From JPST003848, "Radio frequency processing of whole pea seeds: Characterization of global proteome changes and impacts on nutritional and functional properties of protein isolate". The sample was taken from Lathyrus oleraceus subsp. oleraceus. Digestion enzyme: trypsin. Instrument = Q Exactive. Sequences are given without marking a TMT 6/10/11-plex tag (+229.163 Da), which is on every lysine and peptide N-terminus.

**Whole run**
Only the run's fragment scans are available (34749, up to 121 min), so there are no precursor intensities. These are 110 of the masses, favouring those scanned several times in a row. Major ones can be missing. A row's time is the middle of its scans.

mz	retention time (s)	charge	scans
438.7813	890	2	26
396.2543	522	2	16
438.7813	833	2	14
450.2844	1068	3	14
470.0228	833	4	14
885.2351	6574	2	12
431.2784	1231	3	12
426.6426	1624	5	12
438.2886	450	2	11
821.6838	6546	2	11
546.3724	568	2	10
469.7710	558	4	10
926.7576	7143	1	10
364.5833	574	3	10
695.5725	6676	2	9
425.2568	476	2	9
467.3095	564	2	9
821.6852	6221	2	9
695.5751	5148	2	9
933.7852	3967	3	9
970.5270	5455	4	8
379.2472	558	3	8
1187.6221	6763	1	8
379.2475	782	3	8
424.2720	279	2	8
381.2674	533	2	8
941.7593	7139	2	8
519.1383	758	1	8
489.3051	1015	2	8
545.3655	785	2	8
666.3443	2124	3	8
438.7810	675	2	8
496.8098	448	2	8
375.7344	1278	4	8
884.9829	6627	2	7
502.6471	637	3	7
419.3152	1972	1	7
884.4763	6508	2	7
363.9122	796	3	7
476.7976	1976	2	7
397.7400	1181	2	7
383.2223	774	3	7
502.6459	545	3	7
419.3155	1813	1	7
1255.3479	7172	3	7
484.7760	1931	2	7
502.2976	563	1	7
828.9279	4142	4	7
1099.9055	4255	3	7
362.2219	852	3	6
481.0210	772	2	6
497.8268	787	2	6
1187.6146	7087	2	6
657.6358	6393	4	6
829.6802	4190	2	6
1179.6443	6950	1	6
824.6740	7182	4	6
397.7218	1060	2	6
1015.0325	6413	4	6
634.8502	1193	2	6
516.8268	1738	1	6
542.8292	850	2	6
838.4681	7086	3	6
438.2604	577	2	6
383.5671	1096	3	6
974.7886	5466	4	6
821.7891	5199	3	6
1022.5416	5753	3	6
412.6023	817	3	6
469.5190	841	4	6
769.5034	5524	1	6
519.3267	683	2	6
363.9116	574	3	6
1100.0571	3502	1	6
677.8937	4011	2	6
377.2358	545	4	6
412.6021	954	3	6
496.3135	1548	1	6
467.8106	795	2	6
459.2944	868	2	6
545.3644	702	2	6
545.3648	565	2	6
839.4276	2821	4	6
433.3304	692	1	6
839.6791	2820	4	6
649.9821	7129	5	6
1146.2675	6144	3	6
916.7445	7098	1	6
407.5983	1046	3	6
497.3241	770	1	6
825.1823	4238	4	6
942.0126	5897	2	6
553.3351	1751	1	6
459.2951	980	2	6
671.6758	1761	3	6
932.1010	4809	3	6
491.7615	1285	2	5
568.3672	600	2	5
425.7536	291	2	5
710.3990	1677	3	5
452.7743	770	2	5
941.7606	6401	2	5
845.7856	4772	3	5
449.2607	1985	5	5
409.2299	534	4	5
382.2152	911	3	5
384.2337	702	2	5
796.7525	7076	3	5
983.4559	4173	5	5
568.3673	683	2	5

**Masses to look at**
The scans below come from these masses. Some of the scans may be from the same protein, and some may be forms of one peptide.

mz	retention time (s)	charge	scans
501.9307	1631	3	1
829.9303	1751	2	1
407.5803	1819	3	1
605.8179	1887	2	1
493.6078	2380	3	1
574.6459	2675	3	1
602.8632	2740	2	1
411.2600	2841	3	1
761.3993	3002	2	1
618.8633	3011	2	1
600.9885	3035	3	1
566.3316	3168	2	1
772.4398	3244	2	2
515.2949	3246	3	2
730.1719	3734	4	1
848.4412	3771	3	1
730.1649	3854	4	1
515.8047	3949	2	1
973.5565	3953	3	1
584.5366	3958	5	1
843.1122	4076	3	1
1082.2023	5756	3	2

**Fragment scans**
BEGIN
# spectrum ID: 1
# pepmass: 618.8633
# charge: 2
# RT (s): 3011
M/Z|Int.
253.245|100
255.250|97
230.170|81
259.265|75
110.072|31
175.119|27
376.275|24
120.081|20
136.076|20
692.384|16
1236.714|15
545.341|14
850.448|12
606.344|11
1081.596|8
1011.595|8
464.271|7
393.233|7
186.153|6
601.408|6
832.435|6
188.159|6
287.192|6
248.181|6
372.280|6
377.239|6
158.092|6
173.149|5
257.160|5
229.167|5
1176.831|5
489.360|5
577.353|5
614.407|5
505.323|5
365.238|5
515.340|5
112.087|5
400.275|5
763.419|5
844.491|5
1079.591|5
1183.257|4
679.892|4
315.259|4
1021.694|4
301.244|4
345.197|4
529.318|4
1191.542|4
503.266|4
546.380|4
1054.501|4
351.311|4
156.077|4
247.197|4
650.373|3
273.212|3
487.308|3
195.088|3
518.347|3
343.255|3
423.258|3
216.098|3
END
Interpretation: YAIDASIVR, 99%
From: Cullin-1 (KIW84_041012, A0A9D4X941)
Interpreted peaks:
- 112.087: imm(R-NH3)
- 136.076: imm(Y)
- 158.092: y1-NH3
- 175.119: y1
- 230.170: whole tag
- 257.160: y2-NH3
- 365.238: a1
- 393.233: b1
- 464.271: b2
- 545.341: y5
- 577.353: b3
- 692.384: b4
- 763.419: b5
- 832.435: b6-H2O
- 844.491: y8
- 850.448: b6
- 1236.714: parent

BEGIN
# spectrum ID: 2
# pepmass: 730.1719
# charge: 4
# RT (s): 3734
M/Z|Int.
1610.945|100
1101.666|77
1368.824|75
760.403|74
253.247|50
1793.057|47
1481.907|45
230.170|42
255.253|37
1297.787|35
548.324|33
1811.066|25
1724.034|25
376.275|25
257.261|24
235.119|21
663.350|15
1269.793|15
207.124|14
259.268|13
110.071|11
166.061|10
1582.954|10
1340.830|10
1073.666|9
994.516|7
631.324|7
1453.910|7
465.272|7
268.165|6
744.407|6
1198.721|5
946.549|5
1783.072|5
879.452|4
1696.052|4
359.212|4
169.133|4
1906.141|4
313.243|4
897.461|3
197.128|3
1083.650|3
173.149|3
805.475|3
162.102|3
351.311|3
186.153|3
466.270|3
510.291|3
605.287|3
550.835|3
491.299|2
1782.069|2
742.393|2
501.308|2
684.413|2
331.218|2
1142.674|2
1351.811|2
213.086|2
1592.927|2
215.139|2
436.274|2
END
Interpretation: ENGTLKPVAIELSLPHPDGDK, 99%
From: Seed linoleate 9S-lipoxygenase-2 (LOX1.2, P14856)
Interpreted peaks:
- 110.071: imm(H)
- 169.133: int PV-CO
- 197.128: int PV
- 207.124: int PH-CO
- 213.086: int PD
- 215.139: int TL
- 230.170: whole tag
- 235.119: int PH
- 268.165: int PVA
- 331.218: a1
- 359.212: b1
- 376.275: y1
- 491.299: y2
- 510.291: int PVAIE
- 548.324: y3
- 631.324: b4
- 663.350: y4
- 742.393: y5-H2O
- 744.407: b5
- 760.403: y5
- 879.452: y6-H2O
- 897.461: y6
- 994.516: y7
- 1073.666: a6
- 1083.650: b6-H2O
- 1101.666: b6
- 1198.721: b7
- 1269.793: a8
- 1297.787: b8
- 1340.830: a9
- 1368.824: b9
- 1453.910: a10
- 1481.907: b10
- 1582.954: a11
- 1592.927: b11-H2O
- 1610.945: b11
- 1724.034: b12
- 1783.072: a13
- 1793.057: b13-H2O
- 1811.066: b13
- 1906.141: b14-H2O

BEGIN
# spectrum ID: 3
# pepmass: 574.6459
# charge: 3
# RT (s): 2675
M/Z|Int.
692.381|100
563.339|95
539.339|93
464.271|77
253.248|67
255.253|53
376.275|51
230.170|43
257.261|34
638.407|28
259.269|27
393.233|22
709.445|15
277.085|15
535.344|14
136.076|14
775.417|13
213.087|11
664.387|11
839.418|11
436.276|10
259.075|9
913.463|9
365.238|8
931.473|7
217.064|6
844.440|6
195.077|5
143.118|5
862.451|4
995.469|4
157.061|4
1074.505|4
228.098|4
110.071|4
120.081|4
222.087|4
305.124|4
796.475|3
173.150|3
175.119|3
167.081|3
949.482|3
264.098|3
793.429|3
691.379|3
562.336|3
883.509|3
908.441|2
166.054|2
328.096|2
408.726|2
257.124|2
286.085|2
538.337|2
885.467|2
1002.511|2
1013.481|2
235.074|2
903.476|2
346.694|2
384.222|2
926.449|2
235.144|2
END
Interpretation: YAVEM[Oxidation]SSAVYK, 99%
From: Seed linoleate 9S-lipoxygenase-2 (LOX1.2, P14856)
Interpreted peaks:
- 136.076: imm(Y)
- 217.064: int M[Oxidation]S-H2O
- 230.170: whole tag
- 235.074: int M[Oxidation]S
- 259.075: int EM[Oxidation]-H2O
- 277.085: int EM[Oxidation]
- 365.238: a1
- 376.275: y1
- 393.233: b1
- 436.276: a2
- 464.271: b2
- 535.344: a3
- 539.339: y2
- 563.339: b3
- 638.407: y3
- 664.387: a4
- 692.381: b4
- 709.445: y4
- 775.417: b5-CH4SO
- 796.475: y5
- 839.418: b5
- 862.451: b6-CH4SO
- 883.509: y6
- 908.441: b6-H2O
- 926.449: b6
- 949.482: b7-CH4SO
- 995.469: b7-H2O
- 1013.481: b7

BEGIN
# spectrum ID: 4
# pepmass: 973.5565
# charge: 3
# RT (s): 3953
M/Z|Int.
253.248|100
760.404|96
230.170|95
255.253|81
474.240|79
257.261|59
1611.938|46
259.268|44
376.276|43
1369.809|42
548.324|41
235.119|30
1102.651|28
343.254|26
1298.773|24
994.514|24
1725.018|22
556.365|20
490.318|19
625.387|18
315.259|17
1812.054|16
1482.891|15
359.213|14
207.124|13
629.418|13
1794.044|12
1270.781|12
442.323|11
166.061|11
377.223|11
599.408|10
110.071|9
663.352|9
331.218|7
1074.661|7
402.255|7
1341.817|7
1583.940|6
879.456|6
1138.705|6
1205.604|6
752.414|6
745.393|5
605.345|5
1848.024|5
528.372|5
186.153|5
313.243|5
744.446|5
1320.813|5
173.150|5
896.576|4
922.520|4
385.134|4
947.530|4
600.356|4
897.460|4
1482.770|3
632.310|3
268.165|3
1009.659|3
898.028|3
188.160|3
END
Against scan 2, this peptide measures about 0.99 Da heavier. Shared peaks include that scan's b1, y1, y3, y4, y5, y6 and y7. Shifted by that mass: scan 2's b4 to 632.310, b5 to 745.393, b6 to 1102.651, b8 to 1298.773, b9 to 1369.809.
Interpretation: EN[Deamidated]GTLKPVAIELSLPHPDGDK, 99%
From: Seed linoleate 9S-lipoxygenase-2 (LOX1.2, P14856)
Interpreted peaks:
- 110.071: imm(H)
- 207.124: int PH-CO
- 230.170: whole tag
- 235.119: int PH
- 268.165: int PVA
- 331.218: a1
- 359.213: b1
- 376.276: y1
- 385.134: int PDGD
- 474.240: b2
- 548.324: y3
- 600.356: b7(2+)
- 629.418: int GTLK
- 632.310: b4
- 663.352: y4
- 745.393: b5
- 760.404: y5
- 879.456: y6-H2O
- 897.460: y6
- 994.514: y7
- 1074.661: a6
- 1102.651: b6
- 1270.781: a8
- 1298.773: b8
- 1341.817: a9
- 1369.809: b9
- 1482.891: b10
- 1583.940: a11
- 1611.938: b11
- 1725.018: b12
- 1794.044: b13-H2O
- 1812.054: b13

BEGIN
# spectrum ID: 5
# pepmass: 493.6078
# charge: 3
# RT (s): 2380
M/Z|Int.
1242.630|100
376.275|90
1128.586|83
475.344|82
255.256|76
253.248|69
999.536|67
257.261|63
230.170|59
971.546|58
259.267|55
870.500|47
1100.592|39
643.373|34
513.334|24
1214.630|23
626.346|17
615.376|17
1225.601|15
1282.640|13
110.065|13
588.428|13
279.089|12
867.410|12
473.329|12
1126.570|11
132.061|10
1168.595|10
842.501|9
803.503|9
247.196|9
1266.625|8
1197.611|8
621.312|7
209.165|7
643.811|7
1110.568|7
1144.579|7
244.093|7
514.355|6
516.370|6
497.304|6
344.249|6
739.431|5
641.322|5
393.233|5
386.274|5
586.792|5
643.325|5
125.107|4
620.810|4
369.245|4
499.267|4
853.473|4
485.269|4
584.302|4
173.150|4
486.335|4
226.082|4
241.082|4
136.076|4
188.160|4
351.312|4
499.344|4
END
Interpretation: YVMEDVHK, 90%
From: dihydroxy-acid dehydratase (KIW84_014941, A0A9D5BNY2)
Interpreted peaks:
- 136.076: imm(Y)
- 230.170: whole tag
- 376.275: y1
- 393.233: b1
- 513.334: y2
- 867.410: b5

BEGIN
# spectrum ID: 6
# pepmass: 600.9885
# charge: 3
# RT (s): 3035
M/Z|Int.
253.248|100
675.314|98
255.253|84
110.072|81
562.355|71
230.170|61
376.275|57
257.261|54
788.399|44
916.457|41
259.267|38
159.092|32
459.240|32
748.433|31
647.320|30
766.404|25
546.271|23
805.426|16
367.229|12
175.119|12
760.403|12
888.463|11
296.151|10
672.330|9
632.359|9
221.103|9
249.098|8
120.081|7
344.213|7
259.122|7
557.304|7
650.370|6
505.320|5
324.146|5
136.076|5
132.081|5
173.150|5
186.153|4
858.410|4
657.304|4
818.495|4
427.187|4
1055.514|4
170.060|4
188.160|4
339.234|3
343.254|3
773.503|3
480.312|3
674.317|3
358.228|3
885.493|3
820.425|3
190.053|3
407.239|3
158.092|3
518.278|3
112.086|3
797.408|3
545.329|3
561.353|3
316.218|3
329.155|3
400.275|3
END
Interpretation: NDSELQHWWK, 99%
From: Seed linoleate 9S-lipoxygenase-2 (LOX1.2, P14856)
Interpreted peaks:
- 110.072: imm(H)
- 159.092: imm(W)
- 230.170: whole tag
- 296.151: int HW-CO
- 316.218: a1
- 324.146: int HW
- 344.213: b1
- 376.275: y1
- 459.240: b2
- 518.278: a3
- 545.329: y2-NH3
- 546.271: b3
- 562.355: y2
- 647.320: a4
- 657.304: b4-H2O
- 675.314: b4
- 748.433: y3
- 760.403: a5
- 788.399: b5
- 885.493: y4
- 888.463: a6
- 916.457: b6

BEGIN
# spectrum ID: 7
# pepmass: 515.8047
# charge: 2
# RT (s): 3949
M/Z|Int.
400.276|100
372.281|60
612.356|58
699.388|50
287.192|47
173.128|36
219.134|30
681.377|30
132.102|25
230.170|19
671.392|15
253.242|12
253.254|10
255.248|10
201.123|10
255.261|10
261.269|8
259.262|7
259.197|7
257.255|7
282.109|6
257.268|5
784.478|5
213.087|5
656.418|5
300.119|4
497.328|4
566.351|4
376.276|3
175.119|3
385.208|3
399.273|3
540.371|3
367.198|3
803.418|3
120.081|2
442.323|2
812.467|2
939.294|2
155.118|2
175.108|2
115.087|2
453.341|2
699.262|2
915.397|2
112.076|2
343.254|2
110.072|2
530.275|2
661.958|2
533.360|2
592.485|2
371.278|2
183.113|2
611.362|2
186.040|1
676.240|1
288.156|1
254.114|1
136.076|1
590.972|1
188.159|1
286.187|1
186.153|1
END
Interpretation: GIPN[Deamidated]SISI, 99%
From: Seed linoleate 9S-lipoxygenase-2 (LOX1.2, P14856) (or a close relative)
Interpreted peaks:
- 132.102: y1
- 201.123: y2-H2O
- 213.087: int PN[Deamidated]
- 219.134: y2
- 230.170: whole tag
- 259.197: a1
- 282.109: int PN[Deamidated]S-H2O
- 287.192: b1
- 288.156: int SIS
- 300.119: int PN[Deamidated]S
- 372.281: a2
- 400.276: b2
- 497.328: b3
- 612.356: b4
- 671.392: a5
- 681.377: b5-H2O
- 699.388: b5
- 784.478: a6
- 812.467: b6

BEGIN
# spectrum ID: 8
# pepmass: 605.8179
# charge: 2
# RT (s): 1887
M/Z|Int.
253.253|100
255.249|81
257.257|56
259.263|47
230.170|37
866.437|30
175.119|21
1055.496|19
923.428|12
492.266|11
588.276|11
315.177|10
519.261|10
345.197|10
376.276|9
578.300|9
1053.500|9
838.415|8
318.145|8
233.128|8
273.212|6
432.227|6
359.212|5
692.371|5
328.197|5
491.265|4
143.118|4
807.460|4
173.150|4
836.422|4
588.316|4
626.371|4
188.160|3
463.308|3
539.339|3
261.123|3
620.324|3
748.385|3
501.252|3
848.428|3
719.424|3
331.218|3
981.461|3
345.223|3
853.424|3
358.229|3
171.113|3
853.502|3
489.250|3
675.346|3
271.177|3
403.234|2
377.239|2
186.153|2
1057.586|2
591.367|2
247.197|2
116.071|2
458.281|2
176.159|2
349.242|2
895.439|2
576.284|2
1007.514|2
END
Interpretation: DSSSPYGLR, 99%
From: Seed linoleate 9S-lipoxygenase-2 (LOX1.2, P14856)
Interpreted peaks:
- 175.119: y1
- 230.170: whole tag
- 271.177: y2-NH3
- 318.145: int PYG
- 328.197: y3-NH3
- 345.197: b1
- 345.223: y3
- 432.227: b2
- 491.265: a3
- 501.252: b3-H2O
- 519.261: b3
- 588.276: b4-H2O
- 588.316: y5-NH3
- 675.346: y6-NH3
- 692.371: y6
- 848.428: y8-H2O
- 866.437: y8
- 895.439: a7
- 923.428: b7

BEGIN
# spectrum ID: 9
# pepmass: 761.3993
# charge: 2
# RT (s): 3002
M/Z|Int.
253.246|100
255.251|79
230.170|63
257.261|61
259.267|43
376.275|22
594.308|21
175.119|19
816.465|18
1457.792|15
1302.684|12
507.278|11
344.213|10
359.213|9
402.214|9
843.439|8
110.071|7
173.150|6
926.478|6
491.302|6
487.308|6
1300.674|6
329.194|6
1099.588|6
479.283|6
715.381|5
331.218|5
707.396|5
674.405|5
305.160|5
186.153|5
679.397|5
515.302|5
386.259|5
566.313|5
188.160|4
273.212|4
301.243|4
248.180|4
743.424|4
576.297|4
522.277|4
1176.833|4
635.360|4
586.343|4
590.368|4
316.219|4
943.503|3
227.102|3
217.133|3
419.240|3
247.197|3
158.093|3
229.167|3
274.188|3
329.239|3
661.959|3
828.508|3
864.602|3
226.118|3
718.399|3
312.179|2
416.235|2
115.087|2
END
Interpretation: EGVAEAGM[Oxidation]IPFR, 85%; something unlisted, 15%
From: dihydroxy-acid dehydratase (KIW84_014941, A0A9D5BNY2)
Interpreted peaks:
- 158.093: y1-NH3
- 175.119: y1
- 230.170: whole tag
- 305.160: y2-NH3
- 331.218: a1
- 359.213: b1
- 402.214: y3-NH3
- 416.235: b2
- 419.240: y3
- 487.308: a3
- 515.302: b3
- 586.343: b4
- 715.381: b5
- 743.424: y7-CH4SO
- 843.439: b7
- 926.478: b8-CH4SO
- 943.503: y9-CH4SO
- 1099.588: y11-CH4SO

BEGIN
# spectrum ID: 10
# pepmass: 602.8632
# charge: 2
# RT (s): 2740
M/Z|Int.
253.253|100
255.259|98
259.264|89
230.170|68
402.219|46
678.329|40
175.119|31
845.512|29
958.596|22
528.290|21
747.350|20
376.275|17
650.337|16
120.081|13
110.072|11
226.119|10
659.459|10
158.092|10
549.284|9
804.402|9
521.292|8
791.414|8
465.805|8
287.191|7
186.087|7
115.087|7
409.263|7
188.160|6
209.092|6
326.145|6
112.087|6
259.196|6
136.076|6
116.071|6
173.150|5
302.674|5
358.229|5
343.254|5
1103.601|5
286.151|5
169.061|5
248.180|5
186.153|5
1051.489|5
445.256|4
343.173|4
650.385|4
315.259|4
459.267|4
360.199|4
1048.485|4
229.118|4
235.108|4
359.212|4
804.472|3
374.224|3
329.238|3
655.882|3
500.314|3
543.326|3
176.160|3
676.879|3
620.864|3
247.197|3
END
Interpretation: unidentified

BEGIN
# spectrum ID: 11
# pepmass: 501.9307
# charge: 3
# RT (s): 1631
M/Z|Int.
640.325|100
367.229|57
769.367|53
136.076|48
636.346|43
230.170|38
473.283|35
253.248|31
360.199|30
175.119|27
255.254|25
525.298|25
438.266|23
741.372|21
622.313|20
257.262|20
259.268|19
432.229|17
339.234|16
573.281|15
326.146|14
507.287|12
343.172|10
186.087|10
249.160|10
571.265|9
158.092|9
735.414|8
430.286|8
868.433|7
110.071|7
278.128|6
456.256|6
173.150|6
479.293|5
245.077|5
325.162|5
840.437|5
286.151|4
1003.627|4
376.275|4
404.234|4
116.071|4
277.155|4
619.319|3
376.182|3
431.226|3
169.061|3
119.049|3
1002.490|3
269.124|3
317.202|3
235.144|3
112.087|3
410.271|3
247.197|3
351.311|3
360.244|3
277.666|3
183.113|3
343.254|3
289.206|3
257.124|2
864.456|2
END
Interpretation: HASDEVYLGQR, 99%
From: Seed linoleate 9S-lipoxygenase-2 (LOX1.2, P14856)
Interpreted peaks:
- 110.071: imm(H)
- 112.087: imm(R-NH3)
- 136.076: imm(Y)
- 158.092: y1-NH3
- 175.119: y1
- 186.087: int GQ
- 230.170: whole tag
- 245.077: int DE
- 249.160: int YL-CO
- 277.155: int YL
- 286.151: y2-NH3
- 339.234: a1
- 343.172: y3-NH3
- 360.199: y3
- 367.229: b1
- 376.182: b5-H2O(2+)
- 410.271: a2
- 438.266: b2
- 456.256: y4-NH3
- 473.283: y4
- 507.287: b3-H2O
- 525.298: b3
- 619.319: y5-NH3
- 622.313: b4-H2O
- 636.346: y5
- 640.325: b4
- 735.414: y6
- 741.372: a5
- 769.367: b5
- 840.437: a6
- 864.456: y7
- 868.433: b6

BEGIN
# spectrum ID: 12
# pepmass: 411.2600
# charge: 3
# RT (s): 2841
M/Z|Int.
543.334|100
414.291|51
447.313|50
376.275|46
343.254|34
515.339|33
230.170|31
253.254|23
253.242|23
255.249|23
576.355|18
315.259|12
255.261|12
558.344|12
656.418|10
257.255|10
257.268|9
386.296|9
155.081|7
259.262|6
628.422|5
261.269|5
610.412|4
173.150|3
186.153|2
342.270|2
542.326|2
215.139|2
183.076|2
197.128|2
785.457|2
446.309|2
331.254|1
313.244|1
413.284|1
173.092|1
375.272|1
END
Interpretation: LAEIEAK, 99%
From: Seed linoleate 9S-lipoxygenase-2 (LOX1.2, P14856)
Interpreted peaks:
- 230.170: whole tag
- 315.259: a1
- 343.254: b1
- 376.275: y1
- 386.296: a2
- 414.291: b2
- 447.313: y2
- 515.339: a3
- 543.334: b3
- 558.344: y3-H2O
- 576.355: y3
- 628.422: a4
- 656.418: b4
- 785.457: b5

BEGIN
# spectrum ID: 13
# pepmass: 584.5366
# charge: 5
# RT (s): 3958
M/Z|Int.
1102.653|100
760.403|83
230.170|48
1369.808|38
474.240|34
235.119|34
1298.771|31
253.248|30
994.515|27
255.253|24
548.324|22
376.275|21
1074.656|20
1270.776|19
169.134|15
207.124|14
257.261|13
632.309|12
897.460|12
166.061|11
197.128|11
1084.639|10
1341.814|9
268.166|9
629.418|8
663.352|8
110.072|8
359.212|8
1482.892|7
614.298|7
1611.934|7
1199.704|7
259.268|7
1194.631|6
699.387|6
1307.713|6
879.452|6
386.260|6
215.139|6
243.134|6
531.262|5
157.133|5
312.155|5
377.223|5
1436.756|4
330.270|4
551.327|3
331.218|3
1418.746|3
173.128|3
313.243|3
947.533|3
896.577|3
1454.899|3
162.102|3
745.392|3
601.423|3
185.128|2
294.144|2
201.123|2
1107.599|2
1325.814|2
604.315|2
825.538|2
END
The same neutral mass as scan 4, at another charge and at about the same time. Recurring here: that scan's b10, b11, y1, y3, y4, y5, y6 and y7.
Interpretation: EN[Deamidated]GTLKPVAIELSLPHPDGDK, 99%
From: Seed linoleate 9S-lipoxygenase-2 (LOX1.2, P14856)
Interpreted peaks:
- 110.072: imm(H)
- 157.133: int AI-CO
- 169.134: int PV-CO
- 173.128: int LS-CO
- 185.128: int AI
- 197.128: int PV
- 201.123: int LS
- 207.124: int PH-CO
- 215.139: int TL
- 230.170: whole tag
- 235.119: int PH
- 243.134: int IE
- 268.166: int PVA
- 331.218: a1
- 359.212: b1
- 376.275: y1
- 474.240: b2
- 531.262: b3
- 548.324: y3
- 604.315: a4
- 614.298: b4-H2O
- 629.418: int GTLK
- 632.309: b4
- 663.352: y4
- 745.392: b5
- 760.403: y5
- 879.452: y6-H2O
- 897.460: y6
- 994.515: y7
- 1074.656: a6
- 1084.639: b6-H2O
- 1102.653: b6
- 1107.599: y8
- 1194.631: y9
- 1199.704: b7
- 1270.776: a8
- 1298.771: b8
- 1307.713: y10
- 1341.814: a9
- 1369.808: b9
- 1418.746: y11-H2O
- 1436.756: y11
- 1454.899: a10
- 1482.892: b10
- 1611.934: b11

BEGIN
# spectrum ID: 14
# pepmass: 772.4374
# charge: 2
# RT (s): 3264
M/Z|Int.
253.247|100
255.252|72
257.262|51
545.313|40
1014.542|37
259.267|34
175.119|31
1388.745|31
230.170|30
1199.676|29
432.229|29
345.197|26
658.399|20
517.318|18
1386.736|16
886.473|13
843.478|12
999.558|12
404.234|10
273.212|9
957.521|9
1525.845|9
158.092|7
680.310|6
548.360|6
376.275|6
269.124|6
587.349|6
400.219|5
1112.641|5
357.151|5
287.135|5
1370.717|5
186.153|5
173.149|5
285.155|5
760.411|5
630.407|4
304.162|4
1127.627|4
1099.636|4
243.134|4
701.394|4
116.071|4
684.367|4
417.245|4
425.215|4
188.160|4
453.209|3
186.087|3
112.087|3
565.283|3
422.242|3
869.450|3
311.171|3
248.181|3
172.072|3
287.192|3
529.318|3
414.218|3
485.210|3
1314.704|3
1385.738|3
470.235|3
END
Interpretation: DSLINANGLIER, 50%; DSLINANGIIER, 50%
Mass alone cannot separate the I and L versions.
From: Seed linoleate 9S-lipoxygenase-2 (LOX1.2, P14856)
Interpreted peaks, assuming the first:
- 112.087: imm(R-NH3)
- 158.092: y1-NH3
- 172.072: int NG
- 175.119: y1
- 186.087: int NA
- 230.170: whole tag
- 243.134: int IE
- 285.155: int NGL
- 287.135: y2-NH3
- 304.162: y2
- 345.197: b1
- 357.151: int NANG
- 400.219: y3-NH3
- 404.234: a2
- 414.218: b2-H2O
- 417.245: y3
- 432.229: b2
- 517.318: a3
- 545.313: b3
- 587.349: y5
- 658.399: b4
- 684.367: y6-NH3
- 701.394: y6
- 843.478: b6
- 869.450: y8-NH3
- 886.473: y8
- 957.521: b7
- 999.558: y9
- 1014.542: b8
- 1099.636: a9
- 1112.641: y10
- 1127.627: b9
- 1199.676: y11

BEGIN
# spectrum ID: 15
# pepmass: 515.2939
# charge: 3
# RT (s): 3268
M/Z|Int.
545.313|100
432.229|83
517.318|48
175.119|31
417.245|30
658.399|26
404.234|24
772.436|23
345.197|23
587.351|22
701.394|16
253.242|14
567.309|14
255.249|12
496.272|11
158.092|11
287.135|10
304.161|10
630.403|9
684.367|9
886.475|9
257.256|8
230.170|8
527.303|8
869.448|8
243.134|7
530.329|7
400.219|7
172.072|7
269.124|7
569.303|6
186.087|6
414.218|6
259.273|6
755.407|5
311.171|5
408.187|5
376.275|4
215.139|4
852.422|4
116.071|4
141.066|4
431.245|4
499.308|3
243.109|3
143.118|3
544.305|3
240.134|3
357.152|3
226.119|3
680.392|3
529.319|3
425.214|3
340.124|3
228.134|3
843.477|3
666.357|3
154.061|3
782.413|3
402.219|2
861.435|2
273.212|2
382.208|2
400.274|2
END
Interpretation: DSLINANGLIER, 50%; DSLINANGIIER, 50%
Mass alone cannot separate the I and L versions.
From: Seed linoleate 9S-lipoxygenase-2 (LOX1.2, P14856)
Interpreted peaks, assuming the first:
- 158.092: y1-NH3
- 172.072: int NG
- 175.119: y1
- 186.087: int NA
- 215.139: int IE-CO
- 228.134: int IN
- 230.170: whole tag
- 243.109: int ANG
- 243.134: int IE
- 287.135: y2-NH3
- 304.161: y2
- 345.197: b1
- 357.152: int NANG
- 400.219: y3-NH3
- 404.234: a2
- 414.218: b2-H2O
- 417.245: y3
- 432.229: b2
- 517.318: a3
- 527.303: b3-H2O
- 530.329: y4
- 545.313: b3
- 587.351: y5
- 630.403: a4
- 658.399: b4
- 684.367: y6-NH3
- 701.394: y6
- 755.407: b5-NH3
- 772.436: b5
- 843.477: b6
- 869.448: y8-NH3
- 886.475: y8

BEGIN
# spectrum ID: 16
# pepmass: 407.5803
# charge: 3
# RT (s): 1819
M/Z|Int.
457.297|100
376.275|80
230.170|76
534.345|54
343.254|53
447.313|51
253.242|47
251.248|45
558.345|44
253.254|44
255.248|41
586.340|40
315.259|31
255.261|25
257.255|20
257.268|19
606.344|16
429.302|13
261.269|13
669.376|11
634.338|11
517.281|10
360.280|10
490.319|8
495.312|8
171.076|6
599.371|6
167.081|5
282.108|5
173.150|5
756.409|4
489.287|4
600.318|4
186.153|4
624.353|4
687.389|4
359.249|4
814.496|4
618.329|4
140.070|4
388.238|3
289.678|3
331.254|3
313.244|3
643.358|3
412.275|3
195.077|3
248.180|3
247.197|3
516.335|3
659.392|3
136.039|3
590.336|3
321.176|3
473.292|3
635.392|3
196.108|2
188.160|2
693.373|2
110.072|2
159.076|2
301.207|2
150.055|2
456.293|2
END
Interpretation: INETSAK, 99%
From: Seed linoleate 9S-lipoxygenase-2 (LOX1.2, P14856)
Interpreted peaks:
- 159.076: int SA
- 230.170: whole tag
- 315.259: a1
- 343.254: b1
- 359.249: y1-NH3
- 376.275: y1
- 429.302: a2
- 447.313: y2
- 457.297: b2
- 516.335: y3-H2O
- 534.345: y3
- 558.345: a3
- 586.340: b3
- 635.392: y4
- 659.392: a4
- 669.376: b4-H2O
- 687.389: b4
- 756.409: b5-H2O

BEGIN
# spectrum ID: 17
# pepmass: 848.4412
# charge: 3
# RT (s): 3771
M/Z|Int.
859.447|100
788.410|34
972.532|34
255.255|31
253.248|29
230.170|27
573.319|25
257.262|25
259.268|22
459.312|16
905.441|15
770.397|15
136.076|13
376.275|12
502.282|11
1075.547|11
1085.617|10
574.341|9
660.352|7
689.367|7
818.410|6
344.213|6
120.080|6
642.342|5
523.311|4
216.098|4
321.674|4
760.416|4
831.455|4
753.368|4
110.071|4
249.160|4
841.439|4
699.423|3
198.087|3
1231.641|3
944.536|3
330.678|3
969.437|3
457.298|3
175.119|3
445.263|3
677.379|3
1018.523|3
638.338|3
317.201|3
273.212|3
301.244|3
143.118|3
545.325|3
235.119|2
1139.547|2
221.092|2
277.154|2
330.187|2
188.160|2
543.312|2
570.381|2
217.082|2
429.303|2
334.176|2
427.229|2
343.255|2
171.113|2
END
Interpretation: SQGASQAILYGVGLSEDDM[Oxidation]K, 99%
From: dihydroxy-acid dehydratase (KIW84_014941, A0A9D5BNY2)
Interpreted peaks:
- 136.076: imm(Y)
- 143.118: int GL-CO
- 171.113: int GL
- 198.087: int SQ-H2O
- 216.098: int SQ
- 217.082: int SE
- 221.092: int YG
- 230.170: whole tag
- 249.160: int LY-CO
- 277.154: int LY
- 317.201: b1
- 334.176: int LYG
- 376.275: y1
- 445.263: b2
- 459.312: y2-CH4SO
- 502.282: b3
- 523.311: y2
- 545.325: a4
- 573.319: b4
- 574.341: y3-CH4SO
- 638.338: y3
- 642.342: b5-H2O
- 660.352: b5
- 689.367: y4-CH4SO
- 753.368: y4
- 760.416: a6
- 770.397: b6-H2O
- 788.410: b6
- 818.410: y5-CH4SO
- 831.455: a7
- 841.439: b7-H2O
- 859.447: b7
- 905.441: y6-CH4SO
- 944.536: a8
- 969.437: y6
- 972.532: b8
- 1018.523: y7-CH4SO
- 1075.547: y8-CH4SO
- 1085.617: b9
- 1139.547: y8
- 1231.641: b10-NH3

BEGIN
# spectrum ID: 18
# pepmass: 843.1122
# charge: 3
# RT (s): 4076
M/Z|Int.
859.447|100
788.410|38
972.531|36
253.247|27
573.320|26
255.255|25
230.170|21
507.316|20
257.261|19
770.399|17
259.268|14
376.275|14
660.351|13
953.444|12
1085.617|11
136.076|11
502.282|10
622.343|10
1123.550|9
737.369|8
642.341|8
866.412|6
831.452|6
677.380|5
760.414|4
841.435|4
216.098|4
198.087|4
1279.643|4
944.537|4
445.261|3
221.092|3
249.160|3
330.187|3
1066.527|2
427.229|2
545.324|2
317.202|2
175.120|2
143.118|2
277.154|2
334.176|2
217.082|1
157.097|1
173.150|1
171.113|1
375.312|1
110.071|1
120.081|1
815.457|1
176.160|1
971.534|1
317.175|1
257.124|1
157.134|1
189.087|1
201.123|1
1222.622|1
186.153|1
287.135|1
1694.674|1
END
Compared with scan 17, the neutral mass is about 15.99 Da lighter. Recurring here: scan 17's b3, b4, b5, b6, b7, b8, b9 and y1. Moved by the same mass: that scan's y2 to 507.316, y3 to 622.343, y4 to 737.369, y6 to 953.444, y8 to 1123.550.
Interpretation: SQGASQAILYGVGLSEDDMK, 99%
From: dihydroxy-acid dehydratase (KIW84_014941, A0A9D5BNY2)
Interpreted peaks:
- 136.076: imm(Y)
- 143.118: int GL-CO
- 157.097: int GV
- 171.113: int GL
- 189.087: int SE-CO
- 198.087: int SQ-H2O
- 201.123: int LS
- 216.098: int SQ
- 217.082: int SE
- 221.092: int YG
- 230.170: whole tag
- 249.160: int LY-CO
- 257.124: int QGA
- 277.154: int LY
- 287.135: int ASQ
- 317.202: b1
- 334.176: int LYG
- 376.275: y1
- 445.261: b2
- 502.282: b3
- 507.316: y2
- 545.324: a4
- 573.320: b4
- 622.343: y3
- 642.341: b5-H2O
- 660.351: b5
- 737.369: y4
- 760.414: a6
- 770.399: b6-H2O
- 788.410: b6
- 831.452: a7
- 841.435: b7-H2O
- 859.447: b7
- 866.412: y5
- 944.537: a8
- 953.444: y6
- 972.531: b8
- 1066.527: y7
- 1085.617: b9
- 1123.550: y8
- 1222.622: y9
- 1279.643: y10

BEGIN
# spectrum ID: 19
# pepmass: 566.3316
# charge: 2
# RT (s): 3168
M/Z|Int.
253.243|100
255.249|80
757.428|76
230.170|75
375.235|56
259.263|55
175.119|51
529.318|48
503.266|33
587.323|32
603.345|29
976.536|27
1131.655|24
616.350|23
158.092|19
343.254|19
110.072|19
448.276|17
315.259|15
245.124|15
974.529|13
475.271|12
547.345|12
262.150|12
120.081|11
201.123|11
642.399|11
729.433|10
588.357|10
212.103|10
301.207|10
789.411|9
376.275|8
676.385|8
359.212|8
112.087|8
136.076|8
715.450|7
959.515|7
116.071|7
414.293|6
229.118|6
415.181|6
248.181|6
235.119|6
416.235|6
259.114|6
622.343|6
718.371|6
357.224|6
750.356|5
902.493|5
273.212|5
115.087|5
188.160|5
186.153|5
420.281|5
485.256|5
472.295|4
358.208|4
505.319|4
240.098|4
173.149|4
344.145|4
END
Interpretation: LADLDLSR, 99%
From: Leucine-rich repeat-containing N-terminal plant-type domain-containing protein (KIW84_057927, A0A9D4X4H5)
Interpreted peaks:
- 112.087: imm(R-NH3)
- 158.092: y1-NH3
- 175.119: y1
- 230.170: whole tag
- 245.124: y2-NH3
- 262.150: y2
- 315.259: a1
- 343.254: b1
- 344.145: int DLD
- 357.224: y3-H2O
- 358.208: y3-NH3
- 375.235: y3
- 414.293: b2
- 415.181: int ADLD
- 529.318: b3
- 603.345: y5
- 642.399: b4
- 718.371: y6
- 729.433: a5
- 757.428: b5
- 789.411: y7
- 1131.655: parent

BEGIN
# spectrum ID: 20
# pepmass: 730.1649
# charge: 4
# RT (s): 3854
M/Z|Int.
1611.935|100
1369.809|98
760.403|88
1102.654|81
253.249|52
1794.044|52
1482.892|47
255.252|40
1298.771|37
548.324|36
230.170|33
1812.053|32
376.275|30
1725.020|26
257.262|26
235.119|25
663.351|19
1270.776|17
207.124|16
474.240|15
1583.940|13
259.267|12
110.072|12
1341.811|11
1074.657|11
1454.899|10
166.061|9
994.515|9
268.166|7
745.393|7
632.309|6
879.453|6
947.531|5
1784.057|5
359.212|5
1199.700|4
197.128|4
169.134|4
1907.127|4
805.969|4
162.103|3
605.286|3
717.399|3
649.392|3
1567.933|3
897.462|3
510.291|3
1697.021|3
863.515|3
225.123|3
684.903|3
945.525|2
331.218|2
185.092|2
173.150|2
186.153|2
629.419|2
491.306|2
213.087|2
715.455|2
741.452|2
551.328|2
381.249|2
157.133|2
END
Same precursor as scan 2, but 2 min later. The peaks in common include that scan's b1, y1, y2, y3, y4, y5, y6 and y7.
Interpretation: ENGTLKPVAIELSLPHPDGDK, 90%
From: Seed linoleate 9S-lipoxygenase-2 (LOX1.2, P14856)
Interpreted peaks:
- 110.072: imm(H)
- 230.170: whole tag
- 268.166: int PVA
- 331.218: a1
- 359.212: b1
- 376.275: y1
- 381.249: int PVAI
- 491.306: y2
- 510.291: int PVAIE
- 548.324: y3
- 629.419: int GTLK
- 649.392: b8(2+)
- 663.351: y4
- 741.452: b10(2+)
- 760.403: y5
- 879.453: y6-H2O
- 897.462: y6
- 994.515: y7
- 1794.044: b13-NH3
- 1907.127: b14-NH3

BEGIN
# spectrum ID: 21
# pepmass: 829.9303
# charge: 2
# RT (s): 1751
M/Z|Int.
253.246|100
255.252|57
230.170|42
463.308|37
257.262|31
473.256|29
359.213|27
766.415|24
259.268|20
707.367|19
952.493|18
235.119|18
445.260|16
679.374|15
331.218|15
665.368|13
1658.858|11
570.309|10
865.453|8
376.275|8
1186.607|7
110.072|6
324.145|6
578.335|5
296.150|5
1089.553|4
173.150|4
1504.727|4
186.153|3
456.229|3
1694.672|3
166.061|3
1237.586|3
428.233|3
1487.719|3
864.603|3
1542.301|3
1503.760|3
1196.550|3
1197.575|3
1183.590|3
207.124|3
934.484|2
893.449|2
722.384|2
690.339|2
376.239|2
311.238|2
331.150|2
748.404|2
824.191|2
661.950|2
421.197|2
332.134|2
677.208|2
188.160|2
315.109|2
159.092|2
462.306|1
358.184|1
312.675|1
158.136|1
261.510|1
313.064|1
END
Interpretation: ENPHWTSDSK, 99%
From: Seed linoleate 9S-lipoxygenase-2 (LOX1.2, P14856)
Interpreted peaks:
- 110.072: imm(H)
- 159.092: imm(W)
- 230.170: whole tag
- 331.218: a1
- 359.213: b1
- 376.275: y1
- 421.197: int PHW
- 445.260: a2
- 456.229: b2-NH3
- 463.308: y2
- 473.256: b2
- 570.309: b3
- 578.335: y3
- 665.368: y4
- 679.374: a4
- 690.339: b4-NH3
- 707.367: b4
- 748.404: y5-H2O
- 766.415: y5
- 865.453: a5
- 893.449: b5
- 934.484: y6-H2O
- 952.493: y6
- 1089.553: y7
- 1186.607: y8
- 1196.550: b8
- 1658.858: parent

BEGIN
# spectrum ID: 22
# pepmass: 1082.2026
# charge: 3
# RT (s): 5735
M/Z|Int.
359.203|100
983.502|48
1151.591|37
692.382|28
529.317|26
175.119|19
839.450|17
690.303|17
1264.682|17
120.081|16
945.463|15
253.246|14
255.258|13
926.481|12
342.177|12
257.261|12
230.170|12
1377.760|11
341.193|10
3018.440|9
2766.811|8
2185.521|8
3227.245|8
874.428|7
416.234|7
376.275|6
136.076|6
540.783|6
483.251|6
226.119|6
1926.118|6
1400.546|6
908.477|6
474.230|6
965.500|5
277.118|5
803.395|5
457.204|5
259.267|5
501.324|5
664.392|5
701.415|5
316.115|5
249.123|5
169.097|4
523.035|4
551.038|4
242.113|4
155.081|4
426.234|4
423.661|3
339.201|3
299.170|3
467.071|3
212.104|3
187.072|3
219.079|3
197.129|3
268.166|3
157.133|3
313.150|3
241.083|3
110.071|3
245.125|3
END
Interpretation: EGLYFSGPALIFEGEEAM[Oxidation]IAAISEDPSR, 99%
From: dihydroxy-acid dehydratase (KIW84_014941, A0A9D5BNY2)
Interpreted peaks:
- 120.081: imm(F)
- 136.076: imm(Y)
- 155.081: int GP
- 169.097: int PA
- 175.119: y1
- 187.072: int EG
- 219.079: int AM[Oxidation]
- 226.119: int GPA
- 230.170: whole tag
- 242.113: int SGP
- 245.125: y2-NH3
- 249.123: int FE-CO
- 277.118: int FE
- 313.150: int SGPA
- 316.115: int EGE
- 339.201: int GPAL
- 341.193: y3-H2O
- 342.177: y3-NH3
- 359.203: y3
- 416.234: b2
- 457.204: y4-NH3
- 474.230: y4
- 501.324: a3
- 529.317: b3
- 690.303: y6
- 692.382: b4
- 803.395: y7
- 839.450: b5
- 874.428: y8
- 908.477: b6-H2O
- 926.481: b6
- 945.463: y9
- 965.500: b7-H2O
- 983.502: b7
- 1151.591: b9
- 1264.682: b10
- 1377.760: b11

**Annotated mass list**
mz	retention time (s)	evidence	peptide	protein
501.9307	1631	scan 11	HASDEVYLGQR	LOX1.2
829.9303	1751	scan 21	ENPHWTSDSK	LOX1.2
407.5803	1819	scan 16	INETSAK	LOX1.2
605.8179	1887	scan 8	DSSSPYGLR	LOX1.2
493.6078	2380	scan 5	YVMEDVHK	dihydroxy-acid dehydratase (A0A9D5BNY2)
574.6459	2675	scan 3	YAVEM[Oxidation]SSAVYK	LOX1.2
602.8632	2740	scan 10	unknown	-
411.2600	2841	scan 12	LAEIEAK	LOX1.2
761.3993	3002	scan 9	EGVAEAGM[Oxidation]IPFR	dihydroxy-acid dehydratase (A0A9D5BNY2)
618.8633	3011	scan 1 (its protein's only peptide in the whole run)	YAIDASIVR	Cullin-1 (A0A9D4X941) (rests on one peptide)
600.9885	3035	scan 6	NDSELQHWWK	LOX1.2
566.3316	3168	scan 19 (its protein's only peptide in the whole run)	LADLDLSR	Leucine-rich repeat-containing N-terminal plant-type domain-containing protein (A0A9D4X4H5) (rests on one peptide)
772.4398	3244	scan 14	DSLINANGLIER (I or L uncertain)	LOX1.2
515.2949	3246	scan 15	DSLINANGLIER (I or L uncertain)	LOX1.2
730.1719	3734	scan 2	ENGTLKPVAIELSLPHPDGDK	LOX1.2
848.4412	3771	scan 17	SQGASQAILYGVGLSEDDM[Oxidation]K	dihydroxy-acid dehydratase (A0A9D5BNY2)
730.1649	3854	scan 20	ENGTLKPVAIELSLPHPDGDK	LOX1.2
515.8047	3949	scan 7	GIPN[Deamidated]SISI	LOX1.2 (or a close relative)
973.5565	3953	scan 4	EN[Deamidated]GTLKPVAIELSLPHPDGDK	LOX1.2
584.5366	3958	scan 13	EN[Deamidated]GTLKPVAIELSLPHPDGDK	LOX1.2
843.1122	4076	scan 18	SQGASQAILYGVGLSEDDMK	dihydroxy-acid dehydratase (A0A9D5BNY2)
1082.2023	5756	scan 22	EGLYFSGPALIFEGEEAM[Oxidation]IAAISEDPSR	dihydroxy-acid dehydratase (A0A9D5BNY2)

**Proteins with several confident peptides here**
- Scans 2, 3, 4, 6, 7, 8, 11, 12, 13, 14, 15, 16, 20 and 21: 10 peptides of Seed linoleate 9S-lipoxygenase-2 (LOX1.2, P14856). These scans cover residues 446-452, 464-484, 570-581, 588-598, 620-628, 667-676, 783-803, 815-821 and 857-864 of its 864 residues. 1 of the peptides could also come from a close relative.
- Scans 5, 9, 17, 18 and 22: 4 peptides of dihydroxy-acid dehydratase (KIW84_014941, A0A9D5BNY2). These scans cover residues 84-103, 132-143, 382-389 and 468-495 of its 627 residues.